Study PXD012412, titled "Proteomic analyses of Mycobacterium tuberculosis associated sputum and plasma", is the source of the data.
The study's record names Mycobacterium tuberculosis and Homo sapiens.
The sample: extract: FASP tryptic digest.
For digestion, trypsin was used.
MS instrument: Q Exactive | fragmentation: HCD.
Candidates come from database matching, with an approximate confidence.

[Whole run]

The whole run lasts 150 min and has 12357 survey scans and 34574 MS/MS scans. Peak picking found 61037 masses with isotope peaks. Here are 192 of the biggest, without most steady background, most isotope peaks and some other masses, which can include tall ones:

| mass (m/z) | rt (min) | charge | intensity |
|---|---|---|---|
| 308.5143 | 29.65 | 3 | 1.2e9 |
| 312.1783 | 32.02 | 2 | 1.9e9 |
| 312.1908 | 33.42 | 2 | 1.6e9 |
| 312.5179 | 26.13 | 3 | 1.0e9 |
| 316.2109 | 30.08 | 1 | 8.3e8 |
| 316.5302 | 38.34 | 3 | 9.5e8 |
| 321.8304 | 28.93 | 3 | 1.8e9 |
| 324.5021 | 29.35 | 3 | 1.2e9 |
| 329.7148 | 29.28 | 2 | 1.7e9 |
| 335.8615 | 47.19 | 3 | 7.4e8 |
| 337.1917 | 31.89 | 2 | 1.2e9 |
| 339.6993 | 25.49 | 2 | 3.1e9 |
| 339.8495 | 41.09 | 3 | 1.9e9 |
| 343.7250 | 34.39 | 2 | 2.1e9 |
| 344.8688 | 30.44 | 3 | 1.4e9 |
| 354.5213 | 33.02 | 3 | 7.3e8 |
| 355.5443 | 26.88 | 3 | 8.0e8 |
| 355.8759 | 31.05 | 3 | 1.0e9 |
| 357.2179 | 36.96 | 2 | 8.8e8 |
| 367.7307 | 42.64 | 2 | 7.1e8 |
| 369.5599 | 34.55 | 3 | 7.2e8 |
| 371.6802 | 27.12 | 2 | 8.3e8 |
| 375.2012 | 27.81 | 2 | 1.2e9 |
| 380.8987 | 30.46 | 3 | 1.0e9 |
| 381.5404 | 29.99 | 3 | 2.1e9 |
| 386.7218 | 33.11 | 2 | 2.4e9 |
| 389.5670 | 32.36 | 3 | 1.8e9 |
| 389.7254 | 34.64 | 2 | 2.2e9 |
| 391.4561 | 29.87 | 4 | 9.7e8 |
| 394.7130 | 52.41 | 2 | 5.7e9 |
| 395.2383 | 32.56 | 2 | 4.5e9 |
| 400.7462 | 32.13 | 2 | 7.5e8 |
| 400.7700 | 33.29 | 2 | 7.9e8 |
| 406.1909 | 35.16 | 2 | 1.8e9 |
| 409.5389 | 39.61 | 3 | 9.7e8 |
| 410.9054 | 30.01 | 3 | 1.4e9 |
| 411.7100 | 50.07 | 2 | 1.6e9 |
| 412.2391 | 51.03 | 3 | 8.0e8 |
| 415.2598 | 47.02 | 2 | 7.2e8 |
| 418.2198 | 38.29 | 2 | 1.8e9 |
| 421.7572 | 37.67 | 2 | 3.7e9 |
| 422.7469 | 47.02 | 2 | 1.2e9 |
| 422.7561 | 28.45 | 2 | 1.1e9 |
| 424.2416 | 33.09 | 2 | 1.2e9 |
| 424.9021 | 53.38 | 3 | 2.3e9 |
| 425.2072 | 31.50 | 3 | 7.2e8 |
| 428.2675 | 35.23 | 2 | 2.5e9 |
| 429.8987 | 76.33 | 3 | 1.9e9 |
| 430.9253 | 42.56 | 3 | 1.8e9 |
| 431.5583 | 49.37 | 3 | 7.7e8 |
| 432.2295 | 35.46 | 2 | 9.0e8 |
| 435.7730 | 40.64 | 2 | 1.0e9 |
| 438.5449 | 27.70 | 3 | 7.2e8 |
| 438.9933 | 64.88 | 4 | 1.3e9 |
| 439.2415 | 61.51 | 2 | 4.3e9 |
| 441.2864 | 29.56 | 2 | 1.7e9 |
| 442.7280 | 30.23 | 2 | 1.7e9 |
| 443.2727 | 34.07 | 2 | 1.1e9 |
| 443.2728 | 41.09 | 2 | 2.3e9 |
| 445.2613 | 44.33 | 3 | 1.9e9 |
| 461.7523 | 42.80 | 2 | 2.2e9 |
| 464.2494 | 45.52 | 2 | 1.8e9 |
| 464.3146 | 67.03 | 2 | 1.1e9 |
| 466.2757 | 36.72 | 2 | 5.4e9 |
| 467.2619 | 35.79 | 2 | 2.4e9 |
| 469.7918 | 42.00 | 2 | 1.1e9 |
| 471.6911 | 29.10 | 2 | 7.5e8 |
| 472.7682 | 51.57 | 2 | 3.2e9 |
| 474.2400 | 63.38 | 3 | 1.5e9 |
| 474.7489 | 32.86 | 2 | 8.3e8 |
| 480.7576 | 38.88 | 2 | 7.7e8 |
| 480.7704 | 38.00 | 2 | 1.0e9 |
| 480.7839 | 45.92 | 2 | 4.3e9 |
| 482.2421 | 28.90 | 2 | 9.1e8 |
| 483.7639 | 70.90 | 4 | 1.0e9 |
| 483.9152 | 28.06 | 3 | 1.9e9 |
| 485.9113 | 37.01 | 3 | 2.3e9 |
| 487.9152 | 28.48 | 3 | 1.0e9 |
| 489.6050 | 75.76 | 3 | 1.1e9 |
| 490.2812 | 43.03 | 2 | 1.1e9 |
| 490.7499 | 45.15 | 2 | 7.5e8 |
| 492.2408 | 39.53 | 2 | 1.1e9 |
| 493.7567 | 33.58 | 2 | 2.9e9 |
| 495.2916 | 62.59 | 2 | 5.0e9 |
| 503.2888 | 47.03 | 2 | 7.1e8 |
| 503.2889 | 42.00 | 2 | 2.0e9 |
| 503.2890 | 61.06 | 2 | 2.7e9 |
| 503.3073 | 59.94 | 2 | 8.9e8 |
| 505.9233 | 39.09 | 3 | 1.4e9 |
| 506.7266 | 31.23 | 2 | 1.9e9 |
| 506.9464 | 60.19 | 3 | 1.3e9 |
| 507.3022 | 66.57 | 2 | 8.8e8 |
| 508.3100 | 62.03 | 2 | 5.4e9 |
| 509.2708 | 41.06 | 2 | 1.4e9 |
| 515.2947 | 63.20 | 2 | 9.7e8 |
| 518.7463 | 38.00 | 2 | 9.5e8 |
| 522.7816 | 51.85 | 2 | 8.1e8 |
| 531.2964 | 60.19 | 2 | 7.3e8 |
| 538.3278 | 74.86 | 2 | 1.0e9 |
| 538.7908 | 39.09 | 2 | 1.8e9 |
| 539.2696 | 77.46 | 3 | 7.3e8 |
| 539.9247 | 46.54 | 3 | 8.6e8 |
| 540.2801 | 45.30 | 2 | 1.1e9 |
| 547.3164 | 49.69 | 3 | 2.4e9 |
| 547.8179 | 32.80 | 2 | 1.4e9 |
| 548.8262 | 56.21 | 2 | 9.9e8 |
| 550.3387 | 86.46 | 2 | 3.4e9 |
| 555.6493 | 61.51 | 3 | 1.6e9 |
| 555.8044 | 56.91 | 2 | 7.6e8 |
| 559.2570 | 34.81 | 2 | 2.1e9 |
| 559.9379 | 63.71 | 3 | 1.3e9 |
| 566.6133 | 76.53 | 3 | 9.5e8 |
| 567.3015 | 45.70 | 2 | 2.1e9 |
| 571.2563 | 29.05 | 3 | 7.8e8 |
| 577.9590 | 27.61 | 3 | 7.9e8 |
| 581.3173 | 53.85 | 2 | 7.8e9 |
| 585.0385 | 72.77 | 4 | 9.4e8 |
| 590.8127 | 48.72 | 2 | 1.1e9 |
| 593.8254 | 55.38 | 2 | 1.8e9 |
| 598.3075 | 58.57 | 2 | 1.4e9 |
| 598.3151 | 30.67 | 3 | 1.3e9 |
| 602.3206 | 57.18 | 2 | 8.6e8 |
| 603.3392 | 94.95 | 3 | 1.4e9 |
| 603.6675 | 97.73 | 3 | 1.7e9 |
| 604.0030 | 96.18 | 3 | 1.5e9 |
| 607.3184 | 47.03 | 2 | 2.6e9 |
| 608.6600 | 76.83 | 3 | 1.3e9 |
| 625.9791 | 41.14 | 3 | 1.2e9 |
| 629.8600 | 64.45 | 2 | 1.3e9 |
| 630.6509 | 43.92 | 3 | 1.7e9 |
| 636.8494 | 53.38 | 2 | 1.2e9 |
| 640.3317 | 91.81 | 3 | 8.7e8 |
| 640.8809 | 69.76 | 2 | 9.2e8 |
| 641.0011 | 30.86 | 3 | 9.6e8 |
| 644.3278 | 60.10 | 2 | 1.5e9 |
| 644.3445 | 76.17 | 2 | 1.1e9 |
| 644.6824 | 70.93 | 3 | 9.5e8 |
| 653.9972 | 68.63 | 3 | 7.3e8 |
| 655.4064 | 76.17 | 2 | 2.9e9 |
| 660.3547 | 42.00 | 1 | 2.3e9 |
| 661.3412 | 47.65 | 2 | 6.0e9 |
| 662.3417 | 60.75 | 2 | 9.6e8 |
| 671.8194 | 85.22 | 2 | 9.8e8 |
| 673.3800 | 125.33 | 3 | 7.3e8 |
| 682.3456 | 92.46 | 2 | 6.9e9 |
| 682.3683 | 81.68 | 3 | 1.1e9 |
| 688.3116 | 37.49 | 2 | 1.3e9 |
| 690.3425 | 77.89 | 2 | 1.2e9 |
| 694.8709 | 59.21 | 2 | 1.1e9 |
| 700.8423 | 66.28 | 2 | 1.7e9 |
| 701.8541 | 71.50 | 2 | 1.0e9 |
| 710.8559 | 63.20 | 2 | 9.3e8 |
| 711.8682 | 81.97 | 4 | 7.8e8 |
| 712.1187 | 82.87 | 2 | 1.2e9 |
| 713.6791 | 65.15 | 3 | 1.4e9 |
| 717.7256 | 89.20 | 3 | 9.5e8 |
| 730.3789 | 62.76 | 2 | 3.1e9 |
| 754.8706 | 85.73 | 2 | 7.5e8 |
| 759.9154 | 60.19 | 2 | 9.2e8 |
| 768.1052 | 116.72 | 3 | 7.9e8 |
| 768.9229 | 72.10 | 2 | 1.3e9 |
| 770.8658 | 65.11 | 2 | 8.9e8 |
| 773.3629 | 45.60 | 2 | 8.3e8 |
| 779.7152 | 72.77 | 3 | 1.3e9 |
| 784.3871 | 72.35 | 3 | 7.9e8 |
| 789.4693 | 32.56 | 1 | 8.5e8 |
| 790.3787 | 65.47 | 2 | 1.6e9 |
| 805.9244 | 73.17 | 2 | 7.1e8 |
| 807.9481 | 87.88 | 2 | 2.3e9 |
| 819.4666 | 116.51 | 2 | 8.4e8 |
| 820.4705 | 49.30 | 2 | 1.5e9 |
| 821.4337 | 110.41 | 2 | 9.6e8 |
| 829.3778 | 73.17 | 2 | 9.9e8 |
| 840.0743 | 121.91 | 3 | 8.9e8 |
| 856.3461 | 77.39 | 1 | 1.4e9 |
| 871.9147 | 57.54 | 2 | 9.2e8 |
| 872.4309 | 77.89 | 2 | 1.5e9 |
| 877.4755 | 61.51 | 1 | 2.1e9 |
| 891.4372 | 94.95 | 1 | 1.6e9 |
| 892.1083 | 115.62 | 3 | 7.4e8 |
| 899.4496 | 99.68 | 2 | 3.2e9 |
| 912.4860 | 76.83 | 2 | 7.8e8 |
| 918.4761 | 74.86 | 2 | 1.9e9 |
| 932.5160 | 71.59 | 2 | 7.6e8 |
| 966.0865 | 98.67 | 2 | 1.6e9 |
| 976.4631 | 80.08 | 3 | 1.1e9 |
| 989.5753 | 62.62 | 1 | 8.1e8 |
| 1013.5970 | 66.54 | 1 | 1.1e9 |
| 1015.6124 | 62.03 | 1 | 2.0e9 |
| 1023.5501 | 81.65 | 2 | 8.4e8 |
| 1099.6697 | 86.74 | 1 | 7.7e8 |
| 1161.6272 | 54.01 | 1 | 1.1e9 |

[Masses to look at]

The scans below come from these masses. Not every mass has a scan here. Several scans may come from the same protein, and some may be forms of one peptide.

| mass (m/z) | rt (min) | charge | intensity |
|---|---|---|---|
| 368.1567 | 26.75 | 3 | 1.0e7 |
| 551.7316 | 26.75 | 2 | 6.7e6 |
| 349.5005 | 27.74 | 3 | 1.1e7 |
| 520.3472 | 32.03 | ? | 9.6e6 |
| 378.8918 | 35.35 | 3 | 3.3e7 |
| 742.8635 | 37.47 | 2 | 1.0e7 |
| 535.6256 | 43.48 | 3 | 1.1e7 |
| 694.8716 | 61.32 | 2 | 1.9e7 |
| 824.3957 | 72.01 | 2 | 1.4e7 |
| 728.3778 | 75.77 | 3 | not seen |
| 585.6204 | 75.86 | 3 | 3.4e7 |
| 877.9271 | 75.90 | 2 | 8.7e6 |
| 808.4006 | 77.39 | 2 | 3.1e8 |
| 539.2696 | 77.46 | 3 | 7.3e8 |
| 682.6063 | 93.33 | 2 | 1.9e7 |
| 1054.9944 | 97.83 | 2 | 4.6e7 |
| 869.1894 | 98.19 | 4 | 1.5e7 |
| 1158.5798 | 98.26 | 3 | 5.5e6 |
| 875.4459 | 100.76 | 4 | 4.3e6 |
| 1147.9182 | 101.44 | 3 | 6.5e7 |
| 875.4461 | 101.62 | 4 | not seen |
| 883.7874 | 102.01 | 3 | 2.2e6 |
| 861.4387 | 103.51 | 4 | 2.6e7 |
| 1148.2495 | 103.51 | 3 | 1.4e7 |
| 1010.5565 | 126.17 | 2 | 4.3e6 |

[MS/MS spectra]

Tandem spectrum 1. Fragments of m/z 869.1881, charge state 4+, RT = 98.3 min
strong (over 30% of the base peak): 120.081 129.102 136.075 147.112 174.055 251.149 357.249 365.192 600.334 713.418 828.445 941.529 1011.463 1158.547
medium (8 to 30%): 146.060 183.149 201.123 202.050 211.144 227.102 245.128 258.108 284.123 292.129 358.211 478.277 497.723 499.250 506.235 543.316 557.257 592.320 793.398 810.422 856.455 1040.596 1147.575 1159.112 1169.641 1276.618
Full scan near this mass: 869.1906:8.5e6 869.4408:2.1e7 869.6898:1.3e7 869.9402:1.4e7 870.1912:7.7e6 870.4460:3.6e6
Peak assignments: {"y1+ +K": 147.112, "y3+ +PI": 357.249, "y5+ +GE": 543.316, "y6+ +G": 600.334, "y7+ +L": 713.418, "y8+ +D": 828.445, "y9+ +I": 941.529, "y10+ +V": 1040.596, "y11+ +E": 1169.641, "b2+ +LH": 251.149, "b3+ +N": 365.192, "b4+ +L": 478.277, "b5+ +N": 592.320, "b7+ +SN": 793.398, "b8+ +W[Dioxidation]": 1011.463, "b8++": 506.235, "y1-H2O+": 129.102, "b8-NH3++": 497.723, "PI-CO internal": 183.149, "PI internal": 211.144, "PE internal": 227.102, "FP internal": 245.128, "QE internal": 258.108, "PEG internal": 284.123, "YQ internal": 292.129, "PFI internal": 358.211, "PEGSK internal": 499.250, "imm. F": 120.081, "imm. Y": 136.075}
Plausible peptides:
- LHNLNSNW[Dioxidation]FPEGSKPFIYQEVIDLGGEPIK | 90%
Source protein: Alpha-amylase 1A (AMY1A, P0DUB6)

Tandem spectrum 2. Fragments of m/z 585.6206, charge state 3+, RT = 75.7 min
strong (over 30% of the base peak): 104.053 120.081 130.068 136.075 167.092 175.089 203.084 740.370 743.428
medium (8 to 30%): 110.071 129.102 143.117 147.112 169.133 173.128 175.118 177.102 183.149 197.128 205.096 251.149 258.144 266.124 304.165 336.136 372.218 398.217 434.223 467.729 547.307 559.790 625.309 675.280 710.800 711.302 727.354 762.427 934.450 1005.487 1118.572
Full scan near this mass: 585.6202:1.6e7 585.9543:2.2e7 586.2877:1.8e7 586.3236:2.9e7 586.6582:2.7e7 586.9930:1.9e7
Peak assignments: {"y1+ +R": 175.118, "y6+": 740.370, "y7+ +H[Carbamidomethyl]": 934.450, "y7++": 467.729, "y8+ +A": 1005.487, "y9+ +L": 1118.572, "y9++": 559.790, "y10++ +M": 625.309, "y12++ +GF": 727.354, "b2+ +MA": 203.084, "a2+": 175.089, "GF-CO internal": 177.102, "GF internal": 205.096, "AH[Carbamidomethyl] internal": 266.124, "VGF internal": 304.165, "GFM internal": 336.136, "imm. M": 104.053, "imm. H": 110.071, "imm. F": 120.081, "imm. Y": 136.075}
Plausible peptides:
- MAVGFMLAH[Carbamidomethyl]PYGFTR | 90%
Source protein: Alpha-amylase 1A (AMY1A, P0DUB6) (or a close relative)

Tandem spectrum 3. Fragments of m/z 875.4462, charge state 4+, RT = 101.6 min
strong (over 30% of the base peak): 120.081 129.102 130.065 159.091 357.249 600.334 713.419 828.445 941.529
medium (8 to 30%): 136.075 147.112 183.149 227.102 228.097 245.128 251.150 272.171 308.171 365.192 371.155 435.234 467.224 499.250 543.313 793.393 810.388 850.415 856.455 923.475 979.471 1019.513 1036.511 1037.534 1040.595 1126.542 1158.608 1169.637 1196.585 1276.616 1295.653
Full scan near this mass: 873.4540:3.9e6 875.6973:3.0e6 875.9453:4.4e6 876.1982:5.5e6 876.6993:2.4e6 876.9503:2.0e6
Peak assignments: no ion series assigned
Plausible peptides: no confident match

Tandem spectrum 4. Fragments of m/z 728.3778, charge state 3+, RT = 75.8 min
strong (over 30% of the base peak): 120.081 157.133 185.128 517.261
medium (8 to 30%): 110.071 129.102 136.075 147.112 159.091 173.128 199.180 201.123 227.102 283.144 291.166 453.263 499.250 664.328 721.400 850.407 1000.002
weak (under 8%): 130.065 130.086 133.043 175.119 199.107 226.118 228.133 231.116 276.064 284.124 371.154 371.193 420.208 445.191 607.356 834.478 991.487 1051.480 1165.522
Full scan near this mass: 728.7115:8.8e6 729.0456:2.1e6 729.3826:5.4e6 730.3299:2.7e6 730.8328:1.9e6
Peak assignments: {"y1+ +K": 147.112, "y3+ +GS": 291.166, "y4+ +E": 420.208, "y5+ +P": 517.261, "y6+ +F": 664.328, "y7+ +W": 850.407, "y9+ +SN": 1051.480, "y10+ +N": 1165.522, "y17++": 1000.002, "b2+ +AI": 185.128, "b8++": 453.263, "y1-H2O+": 129.102, "y1-NH3+": 130.086, "y5-H2O+": 499.250, "y17-NH3++": 991.487, "a2+": 157.133, "PE-CO internal": 199.107, "PE internal": 227.102, "NL internal": 228.133, "PEG internal": 284.124, "PEGS internal": 371.154, "imm. H": 110.071, "imm. F": 120.081, "imm. W": 159.091}
Plausible peptides:
- AILDKLHNLNSNWFPEGSK | 99%
Source protein: Alpha-amylase 1A (AMY1A, P0DUB6)

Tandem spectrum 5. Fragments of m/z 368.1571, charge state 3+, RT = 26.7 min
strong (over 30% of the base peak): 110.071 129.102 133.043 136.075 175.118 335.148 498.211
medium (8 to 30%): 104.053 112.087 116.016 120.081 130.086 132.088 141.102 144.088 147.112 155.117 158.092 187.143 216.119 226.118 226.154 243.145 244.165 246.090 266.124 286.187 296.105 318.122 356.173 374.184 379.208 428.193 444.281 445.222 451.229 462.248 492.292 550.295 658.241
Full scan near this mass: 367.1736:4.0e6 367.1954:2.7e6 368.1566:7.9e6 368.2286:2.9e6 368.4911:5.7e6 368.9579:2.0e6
Peak assignments: {"y1+ +R": 175.118, "y2+ +C[Carbamidomethyl]": 335.148, "y3+ +Y": 498.211, "y4+ +C[Carbamidomethyl]": 658.241, "b2+ +KN": 243.145, "b3+ +M": 374.184, "b4+ +A": 445.222, "y1-NH3+": 158.092, "y2-NH3+": 318.122, "b2-NH3+": 226.118, "b3-H2O+": 356.173, "b4-NH3+": 428.193, "NM internal": 246.090, "imm. M": 104.053, "imm. R-NH3": 112.087, "imm. C(cam)": 133.043, "imm. Y": 136.075}
Plausible peptides:
- KNMAC[Carbamidomethyl]YC[Carbamidomethyl]R | 99%
Source protein: Neutrophil defensin 1 (DEFA1, P59665)

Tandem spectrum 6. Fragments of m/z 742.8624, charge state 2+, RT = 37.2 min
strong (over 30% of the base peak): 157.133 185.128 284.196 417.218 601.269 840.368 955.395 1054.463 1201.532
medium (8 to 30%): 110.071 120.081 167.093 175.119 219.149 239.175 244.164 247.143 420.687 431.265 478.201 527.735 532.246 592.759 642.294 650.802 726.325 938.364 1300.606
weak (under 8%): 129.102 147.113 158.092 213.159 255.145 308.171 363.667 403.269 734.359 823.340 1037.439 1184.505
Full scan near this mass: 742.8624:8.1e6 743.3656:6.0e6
Peak assignments: {"y1+ +R": 175.119, "y3+ +NQ": 417.218, "y4+ +D": 532.246, "y5+ +H[Carbamidomethyl]": 726.325, "y6+ +N": 840.368, "y6++": 420.687, "y7+ +D": 955.395, "y7++": 478.201, "y8+ +V": 1054.463, "y8++": 527.735, "y9+ +F": 1201.532, "y9++": 601.269, "y10+ +V": 1300.606, "y10++": 650.802, "b2+ +AL": 185.128, "b3+ +V": 284.196, "b4+ +F": 431.265, "y1-NH3+": 158.092, "y6-NH3+": 823.340, "y7-NH3+": 938.364, "y8-NH3+": 1037.439, "y9-NH3+": 1184.505, "y9-NH3++": 592.759, "y10-NH3++": 642.294, "a2+": 157.133, "a4+": 403.269, "LV internal": 213.159, "VF-CO internal": 219.149, "VF internal": 247.143, "imm. H": 110.071, "imm. F": 120.081}
Plausible peptides:
- ALVFVDNH[Carbamidomethyl]DNQR | 90%
Source protein: Alpha-amylase 1A (AMY1A, P0DUB6) (or a close relative)

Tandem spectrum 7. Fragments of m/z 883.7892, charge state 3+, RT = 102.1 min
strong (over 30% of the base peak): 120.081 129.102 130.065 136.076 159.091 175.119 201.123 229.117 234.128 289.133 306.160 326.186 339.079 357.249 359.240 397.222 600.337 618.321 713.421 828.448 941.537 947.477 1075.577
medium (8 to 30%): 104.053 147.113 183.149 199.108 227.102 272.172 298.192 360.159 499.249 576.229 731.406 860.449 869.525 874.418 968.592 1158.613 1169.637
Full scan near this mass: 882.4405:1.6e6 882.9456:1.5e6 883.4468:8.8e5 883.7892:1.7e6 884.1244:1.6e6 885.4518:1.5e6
Against scan 1, the neutral mass is about 824.38 Da lighter. Shared peaks include that scan's y1+, y3+, y6+, y7+, y8+, y9+ and y11+.
Peak assignments: {"y1+ +K": 147.113, "y3+ +PI": 357.249, "y6+ +GGE": 600.337, "y7+ +L": 713.421, "y8+ +D": 828.448, "y9+ +I": 941.537, "y11+ +EV": 1169.637, "y21++": 1158.613, "y1-H2O+": 129.102, "a2+": 306.160, "PEGSK internal": 499.249, "imm. F": 120.081, "imm. Y": 136.076, "imm. W": 159.091}
Plausible peptides:
- WFPEGSKPFIYQEVIDLGGEPIK | 90%
Source protein: Alpha-amylase 1A (AMY1A, P0DUB6)

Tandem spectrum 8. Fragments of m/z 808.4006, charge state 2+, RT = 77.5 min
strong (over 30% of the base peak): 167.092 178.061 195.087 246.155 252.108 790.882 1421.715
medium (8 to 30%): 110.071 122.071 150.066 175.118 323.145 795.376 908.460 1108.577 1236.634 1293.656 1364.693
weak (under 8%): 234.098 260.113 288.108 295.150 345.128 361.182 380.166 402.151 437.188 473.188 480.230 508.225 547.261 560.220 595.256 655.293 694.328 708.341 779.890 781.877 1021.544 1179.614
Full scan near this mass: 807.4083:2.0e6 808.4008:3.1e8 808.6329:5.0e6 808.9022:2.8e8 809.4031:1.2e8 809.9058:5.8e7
Peak assignments: {"y1+ +R": 175.118, "y2+ +A": 246.155, "y3+ +D": 361.182, "y4+ +W": 547.261, "y5+ +F": 694.328, "y6+ +T": 795.376, "y7+ +L": 908.460, "y8+ +I": 1021.544, "y9+ +S": 1108.577, "y10+ +A": 1179.614, "y11+ +G": 1236.634, "y12+ +G": 1293.656, "y13+ +A": 1364.693, "y14+ +G": 1421.715, "y15++ +H": 779.890, "b2+ +GH": 195.087, "b3+ +G": 252.108, "b4+ +A": 323.145, "b5+ +G": 380.166, "b6+ +G": 437.188, "b7+ +A": 508.225, "b8+ +S": 595.256, "b9+ +I": 708.341, "b3-H2O+": 234.098, "a2+": 167.092, "a4+": 295.150, "a7+": 480.230, "imm. H": 110.071}
Plausible peptides:
- GHGAGGASILTFWDAR | 99%
Source protein: Alpha-amylase 1A (AMY1A, P0DUB6) (or a close relative)

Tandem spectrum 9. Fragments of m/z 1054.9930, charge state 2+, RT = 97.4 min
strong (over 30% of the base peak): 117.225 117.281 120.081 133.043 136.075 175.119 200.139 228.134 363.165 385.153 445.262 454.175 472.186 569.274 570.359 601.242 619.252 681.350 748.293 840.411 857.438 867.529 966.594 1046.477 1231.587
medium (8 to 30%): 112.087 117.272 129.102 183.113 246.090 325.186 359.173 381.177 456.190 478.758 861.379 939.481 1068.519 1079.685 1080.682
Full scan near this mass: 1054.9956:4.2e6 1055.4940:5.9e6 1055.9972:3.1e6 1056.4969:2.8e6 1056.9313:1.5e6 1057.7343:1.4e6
Peak assignments: {"y1+ +R": 175.119, "y3+ +NR": 445.262, "y6+ +PWE": 857.438, "y10++": 681.350, "b3+ +[Gln->pyro-Glu]-QLC[Carbamidomethyl]": 385.153, "b4+ +S": 472.186, "b5+ +F": 619.252, "b6+ +E": 748.293, "b7+ +I": 861.379, "y6-NH3+": 840.411, "y7-NH3+": 939.481, "y8-NH3+": 1068.519, "y9-NH3+": 1231.587, "b4-H2O+": 454.175, "b5-H2O+": 601.242, "prec-NH3++": 1046.477, "imm. R-NH3": 112.087, "imm. F": 120.081, "imm. C(cam)": 133.043, "imm. Y": 136.075}
Plausible peptides:
- [Gln->pyro-Glu]-QLC[Carbamidomethyl]SFEIYEVPWENRR | 99%
Source protein: Cystatin-SN (CST1, P01037)

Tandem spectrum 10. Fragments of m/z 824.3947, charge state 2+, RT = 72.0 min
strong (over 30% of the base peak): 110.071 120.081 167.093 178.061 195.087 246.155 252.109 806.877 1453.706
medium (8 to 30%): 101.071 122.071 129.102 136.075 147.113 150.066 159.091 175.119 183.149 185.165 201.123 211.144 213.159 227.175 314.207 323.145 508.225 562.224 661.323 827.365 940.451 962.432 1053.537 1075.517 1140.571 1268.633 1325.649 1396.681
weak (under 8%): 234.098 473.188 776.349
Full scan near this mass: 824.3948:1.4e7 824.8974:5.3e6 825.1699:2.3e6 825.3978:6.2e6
Relative to scan 8, this peptide measures about 31.99 Da heavier. The peaks in common include scan 8's b2+, b3+, b4+, b7+, y1+ and y2+. Moved by the same mass: that scan's y6+ to 827.365, y7+ to 940.451, y8+ to 1053.537, y9+ to 1140.571, y11+ to 1268.633.
Peak assignments: {"y1+ +R": 175.119, "y2+ +A": 246.155, "y6+": 827.365, "y7+ +L": 940.451, "y8+ +I": 1053.537, "y9+ +S": 1140.571, "y11+ +GA": 1268.633, "y12+ +G": 1325.649, "y13+ +A": 1396.681, "y14+ +G": 1453.706, "b2+ +GH": 195.087, "b3+ +G": 252.109, "b4+ +A": 323.145, "b7+ +GGA": 508.225, "y4-NH3+": 562.224, "b3-H2O+": 234.098, "a2+": 167.093, "SI internal": 201.123, "IL internal": 227.175, "SIL internal": 314.207, "imm. H": 110.071, "imm. F": 120.081, "imm. W": 159.091}
Plausible peptides:
- GHGAGGASILTFW[Dioxidation]DAR | 85%
Source protein: Alpha-amylase 1A (AMY1A, P0DUB6) (or a close relative)

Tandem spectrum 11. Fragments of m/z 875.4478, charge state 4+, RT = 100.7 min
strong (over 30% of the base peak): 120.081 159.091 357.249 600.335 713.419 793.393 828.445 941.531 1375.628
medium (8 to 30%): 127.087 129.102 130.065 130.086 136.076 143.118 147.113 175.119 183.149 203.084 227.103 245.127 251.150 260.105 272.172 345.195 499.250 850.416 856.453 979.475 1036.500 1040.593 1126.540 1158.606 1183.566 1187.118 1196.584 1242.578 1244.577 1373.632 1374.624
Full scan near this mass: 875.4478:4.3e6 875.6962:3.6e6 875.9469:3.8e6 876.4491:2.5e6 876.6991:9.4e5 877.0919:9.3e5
Peak assignments: {"y1+ +K": 147.113, "y3+ +PI": 357.249, "y6+ +GGE": 600.335, "y7+ +L": 713.419, "y8+ +D": 828.445, "y9+ +I": 941.531, "y10+ +V": 1040.593, "y21++": 1187.118, "b2+ +LH": 251.150, "b7+": 793.393, "b8+ +W": 979.475, "b9+ +F": 1126.540, "y1-H2O+": 129.102, "y1-NH3+": 130.086, "PE internal": 227.103, "FP internal": 245.127, "PEGSK internal": 499.250, "imm. F": 120.081, "imm. Y": 136.076, "imm. W": 159.091}
Plausible peptides:
- LHNLNSNWFPEGSKPFIYQE[Carbamidomethyl]VIDLGGEPIK | 10%
- LHNLNSNWFPEGSK[Carbamidomethyl]PFIYQEVIDLGGEPIK | 10%
- LHNLNSNWFPE[Carbamidomethyl]GSKPFIYQEVIDLGGEPIK | 10%
These differ only in where the modification sits.
Source protein: Alpha-amylase 1A (AMY1A, P0DUB6), if the peptide is right

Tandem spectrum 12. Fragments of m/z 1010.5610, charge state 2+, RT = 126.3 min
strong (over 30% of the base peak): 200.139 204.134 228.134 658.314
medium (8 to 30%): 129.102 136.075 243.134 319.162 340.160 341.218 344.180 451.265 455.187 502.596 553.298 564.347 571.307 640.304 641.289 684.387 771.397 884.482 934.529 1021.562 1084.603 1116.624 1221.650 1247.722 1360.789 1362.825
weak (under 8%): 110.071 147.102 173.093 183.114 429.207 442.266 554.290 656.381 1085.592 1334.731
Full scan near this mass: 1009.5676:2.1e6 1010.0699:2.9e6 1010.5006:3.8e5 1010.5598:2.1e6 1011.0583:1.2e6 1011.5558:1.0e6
Peak assignments: {"y12+": 1247.722, "b2+ +NI": 228.134, "b3+ +L": 341.218, "b7+": 771.397, "b8+ +L": 884.482, "y1-H2O+": 129.102, "y11-H2O+": 1116.624, "a2+": 200.139}
Plausible peptides:
- NILVSEDLVAKVSDFGLAK via the M+2 peak | 50%
Source protein: Megakaryocyte-associated tyrosine-protein kinase (MATK, P42679), if the peptide is right

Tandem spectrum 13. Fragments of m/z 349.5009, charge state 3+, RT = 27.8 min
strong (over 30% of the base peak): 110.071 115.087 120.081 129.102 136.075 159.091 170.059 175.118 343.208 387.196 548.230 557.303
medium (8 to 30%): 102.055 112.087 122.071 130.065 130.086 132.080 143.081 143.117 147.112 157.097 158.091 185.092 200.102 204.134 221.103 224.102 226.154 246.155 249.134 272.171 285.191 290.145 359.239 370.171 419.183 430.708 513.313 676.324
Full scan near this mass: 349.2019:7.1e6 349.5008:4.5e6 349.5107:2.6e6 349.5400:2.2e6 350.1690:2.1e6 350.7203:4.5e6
Peak assignments: {"y1+ +R": 175.118, "y2+ +D": 290.145, "y3+ +E": 419.183, "y4+ +E": 548.230, "y5+ +K": 676.324, "y6++ +P": 387.196, "y7++ +S": 430.708, "y1-NH3+": 158.091, "b6-H2O++": 370.171, "imm. E": 102.055, "imm. R-NH3": 112.087, "imm. W": 159.091}
Plausible peptides:
- WSPKEEDR | 99%
Source protein: Cystatin-SN (CST1, P01037)

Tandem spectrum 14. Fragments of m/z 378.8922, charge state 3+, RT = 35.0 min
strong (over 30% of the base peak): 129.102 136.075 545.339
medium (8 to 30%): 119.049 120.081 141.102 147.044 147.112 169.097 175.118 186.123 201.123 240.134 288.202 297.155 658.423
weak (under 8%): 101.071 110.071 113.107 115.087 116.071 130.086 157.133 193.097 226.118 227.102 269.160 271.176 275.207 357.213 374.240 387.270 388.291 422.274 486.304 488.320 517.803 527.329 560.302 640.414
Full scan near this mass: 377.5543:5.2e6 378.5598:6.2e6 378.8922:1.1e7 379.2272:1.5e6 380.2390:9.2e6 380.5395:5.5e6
Peak assignments: {"y1+ +R": 175.118, "y2+ +I": 288.202, "y3+ +V": 387.270, "y4+ +T": 488.320, "y5+ +G": 545.339, "y6+ +L": 658.423, "y7++ +K[Carbamidomethyl]": 422.274, "y9++ +GA": 486.304, "y2-NH3+": 271.176, "y5-H2O+": 527.329, "y6-H2O+": 640.414, "a2+": 193.097, "TV internal": 201.123, "imm. Y": 136.075}
Plausible peptides:
- YGAK[Carbamidomethyl]LGTVIR | 85%
- [Carbamidomethyl]-YGAKLGTVIR | 5%
These differ only in where the modification sits.
Source protein: Alpha-amylase 1A (AMY1A, P0DUB6) (or a close relative)

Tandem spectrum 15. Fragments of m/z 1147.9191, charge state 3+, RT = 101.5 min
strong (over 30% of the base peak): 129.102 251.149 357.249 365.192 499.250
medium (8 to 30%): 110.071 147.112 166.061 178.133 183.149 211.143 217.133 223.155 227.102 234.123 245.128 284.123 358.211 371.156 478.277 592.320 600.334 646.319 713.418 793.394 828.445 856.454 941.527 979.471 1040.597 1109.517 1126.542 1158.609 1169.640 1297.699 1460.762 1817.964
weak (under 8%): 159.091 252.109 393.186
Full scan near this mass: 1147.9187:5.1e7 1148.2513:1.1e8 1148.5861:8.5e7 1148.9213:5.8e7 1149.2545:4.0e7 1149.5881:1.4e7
Against scan 1, the neutral mass is about 31.99 Da lighter. The peaks in common include that scan's y1+, y3+, y6+, y7+, y8+, y9+, y10+ and y11+. Shifted by that mass: that scan's b8+ to 979.471.
Peak assignments: {"y1+ +K": 147.112, "y3+ +PI": 357.249, "y6+ +GGE": 600.334, "y7+ +L": 713.418, "y8+ +D": 828.445, "y9+ +I": 941.527, "y10+ +V": 1040.597, "y11+ +E": 1169.640, "y12+ +Q": 1297.699, "y13+ +Y": 1460.762, "y16+ +PFI": 1817.964, "y21++": 1158.609, "b2+ +LH": 251.149, "b3+ +N": 365.192, "b4+ +L": 478.277, "b5+ +N": 592.320, "b7+ +SN": 793.394, "b8+ +W": 979.471, "b9+ +F": 1126.542, "y1-H2O+": 129.102, "b9-NH3+": 1109.517, "a2+": 223.155, "PI-CO internal": 183.149, "PI internal": 211.143, "FP-CO internal": 217.133, "PE internal": 227.102, "FP internal": 245.128, "HN internal": 252.109, "PEG internal": 284.123, "PFI internal": 358.211, "PEGS internal": 371.156, "PEGSK internal": 499.250, "imm. H": 110.071, "imm. W": 159.091}
Plausible peptides:
- LHNLNSNWFPEGSKPFIYQEVIDLGGEPIK | 99%
Source protein: Alpha-amylase 1A (AMY1A, P0DUB6)

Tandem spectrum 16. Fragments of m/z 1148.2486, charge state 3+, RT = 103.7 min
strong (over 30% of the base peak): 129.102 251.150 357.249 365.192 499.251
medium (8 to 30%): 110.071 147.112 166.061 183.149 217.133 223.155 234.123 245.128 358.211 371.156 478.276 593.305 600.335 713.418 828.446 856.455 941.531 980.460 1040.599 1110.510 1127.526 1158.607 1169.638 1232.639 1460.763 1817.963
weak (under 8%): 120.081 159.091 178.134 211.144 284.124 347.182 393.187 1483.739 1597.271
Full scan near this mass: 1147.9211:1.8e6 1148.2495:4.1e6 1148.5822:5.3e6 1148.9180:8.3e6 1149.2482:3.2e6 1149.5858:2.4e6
Against scan 15, the neutral mass is about 0.99 Da heavier. Recurring here: that scan's y7+, y8+, y9+, y10+, y11+, y13+, y16+ and y21++. Shifted by that mass: scan 15's b5+ to 593.305, b8+ to 980.460, b9+ to 1127.526.
Peak assignments: {"y1+ +K": 147.112, "y3+ +PI": 357.249, "y6+ +GGE": 600.335, "y7+ +L": 713.418, "y8+ +D": 828.446, "y9+ +I": 941.531, "y10+ +V": 1040.599, "y11+ +E": 1169.638, "y13+ +YQ": 1460.763, "y16+ +PFI": 1817.963, "y21++": 1158.607, "b2+ +LH": 251.150, "b3+ +N": 365.192, "b4+ +L": 478.276, "b5+ +N[Deamidated]": 593.305, "b8+ +SNW": 980.460, "b9+ +F": 1127.526, "y1-H2O+": 129.102, "b3-H2O+": 347.182, "a2+": 223.155, "PI-CO internal": 183.149, "PI internal": 211.144, "FP-CO internal": 217.133, "FP internal": 245.128, "PEG internal": 284.124, "PFI internal": 358.211, "PEGS internal": 371.156, "PEGSK internal": 499.251, "imm. H": 110.071, "imm. F": 120.081, "imm. W": 159.091}
Plausible peptides:
- LHNLN[Deamidated]SNWFPEGSKPFIYQEVIDLGGEPIK | 90%
- LHNLNSN[Deamidated]WFPEGSKPFIYQEVIDLGGEPIK | 5%
These differ only in where the modification sits.
Source protein: Alpha-amylase 1A (AMY1A, P0DUB6)

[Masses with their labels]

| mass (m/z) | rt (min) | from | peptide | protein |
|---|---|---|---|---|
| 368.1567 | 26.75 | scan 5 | KNMAC[Carbamidomethyl]YC[Carbamidomethyl]R | DEFA1 |
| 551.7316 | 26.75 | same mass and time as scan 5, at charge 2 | KNMAC[Carbamidomethyl]YC[Carbamidomethyl]R | DEFA1 |
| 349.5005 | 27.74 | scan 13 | WSPKEEDR | CST1 |
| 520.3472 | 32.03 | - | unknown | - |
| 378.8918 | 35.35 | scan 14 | YGAK[Carbamidomethyl]LGTVIR (site uncertain) | AMY1A (or a close relative) |
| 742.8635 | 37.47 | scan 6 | ALVFVDNH[Carbamidomethyl]DNQR | AMY1A (or a close relative) |
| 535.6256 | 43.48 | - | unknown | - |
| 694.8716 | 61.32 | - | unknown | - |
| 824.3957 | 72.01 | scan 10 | GHGAGGASILTFW[Dioxidation]DAR | AMY1A (or a close relative) |
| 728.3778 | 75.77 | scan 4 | AILDKLHNLNSNWFPEGSK | AMY1A |
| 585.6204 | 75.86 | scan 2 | MAVGFMLAH[Carbamidomethyl]PYGFTR | AMY1A (or a close relative) |
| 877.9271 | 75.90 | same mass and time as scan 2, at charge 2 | MAVGFMLAH[Carbamidomethyl]PYGFTR | AMY1A (or a close relative) |
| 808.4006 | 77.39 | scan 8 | GHGAGGASILTFWDAR | AMY1A (or a close relative) |
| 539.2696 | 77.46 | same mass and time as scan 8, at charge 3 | GHGAGGASILTFWDAR | AMY1A (or a close relative) |
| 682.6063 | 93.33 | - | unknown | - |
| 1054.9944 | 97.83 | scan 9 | [Gln->pyro-Glu]-QLC[Carbamidomethyl]SFEIYEVPWENRR | CST1 |
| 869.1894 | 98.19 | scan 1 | LHNLNSNW[Dioxidation]FPEGSKPFIYQEVIDLGGEPIK | AMY1A |
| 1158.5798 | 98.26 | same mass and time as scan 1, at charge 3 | LHNLNSNW[Dioxidation]FPEGSKPFIYQEVIDLGGEPIK | AMY1A |
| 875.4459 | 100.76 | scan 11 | LHNLNSNWFPEGSKPFIYQE[Carbamidomethyl]VIDLGGEPIK (only a guess) | AMY1A, if the peptide is right |
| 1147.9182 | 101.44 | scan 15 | LHNLNSNWFPEGSKPFIYQEVIDLGGEPIK | AMY1A |
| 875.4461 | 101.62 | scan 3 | unknown | - |
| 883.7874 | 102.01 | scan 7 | WFPEGSKPFIYQEVIDLGGEPIK | AMY1A |
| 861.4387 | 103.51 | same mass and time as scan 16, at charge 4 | LHNLN[Deamidated]SNWFPEGSKPFIYQEVIDLGGEPIK (site uncertain) | AMY1A |
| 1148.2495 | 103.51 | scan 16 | LHNLN[Deamidated]SNWFPEGSKPFIYQEVIDLGGEPIK (site uncertain) | AMY1A |
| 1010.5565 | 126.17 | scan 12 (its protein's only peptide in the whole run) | NILVSEDLVAKVSDFGLAK via the M+2 peak (uncertain) | MATK, if the peptide is right (rests on one peptide) |

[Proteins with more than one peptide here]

- Scans 1, 2, 4, 6, 7, 8, 10, 14, 15 and 16: 7 peptides of Alpha-amylase 1A (AMY1A, P0DUB6). These scans cover residues 224-258, 273-282, 307-334 and 338-352 of its 511 residues. 4 of the peptides could also come from a close relative. Scan 11 may belong here too.
- Scans 9 and 13: 2 peptides of Cystatin-SN (CST1, P01037). These scans cover residues 21-28 and 116-131 of its 141 residues.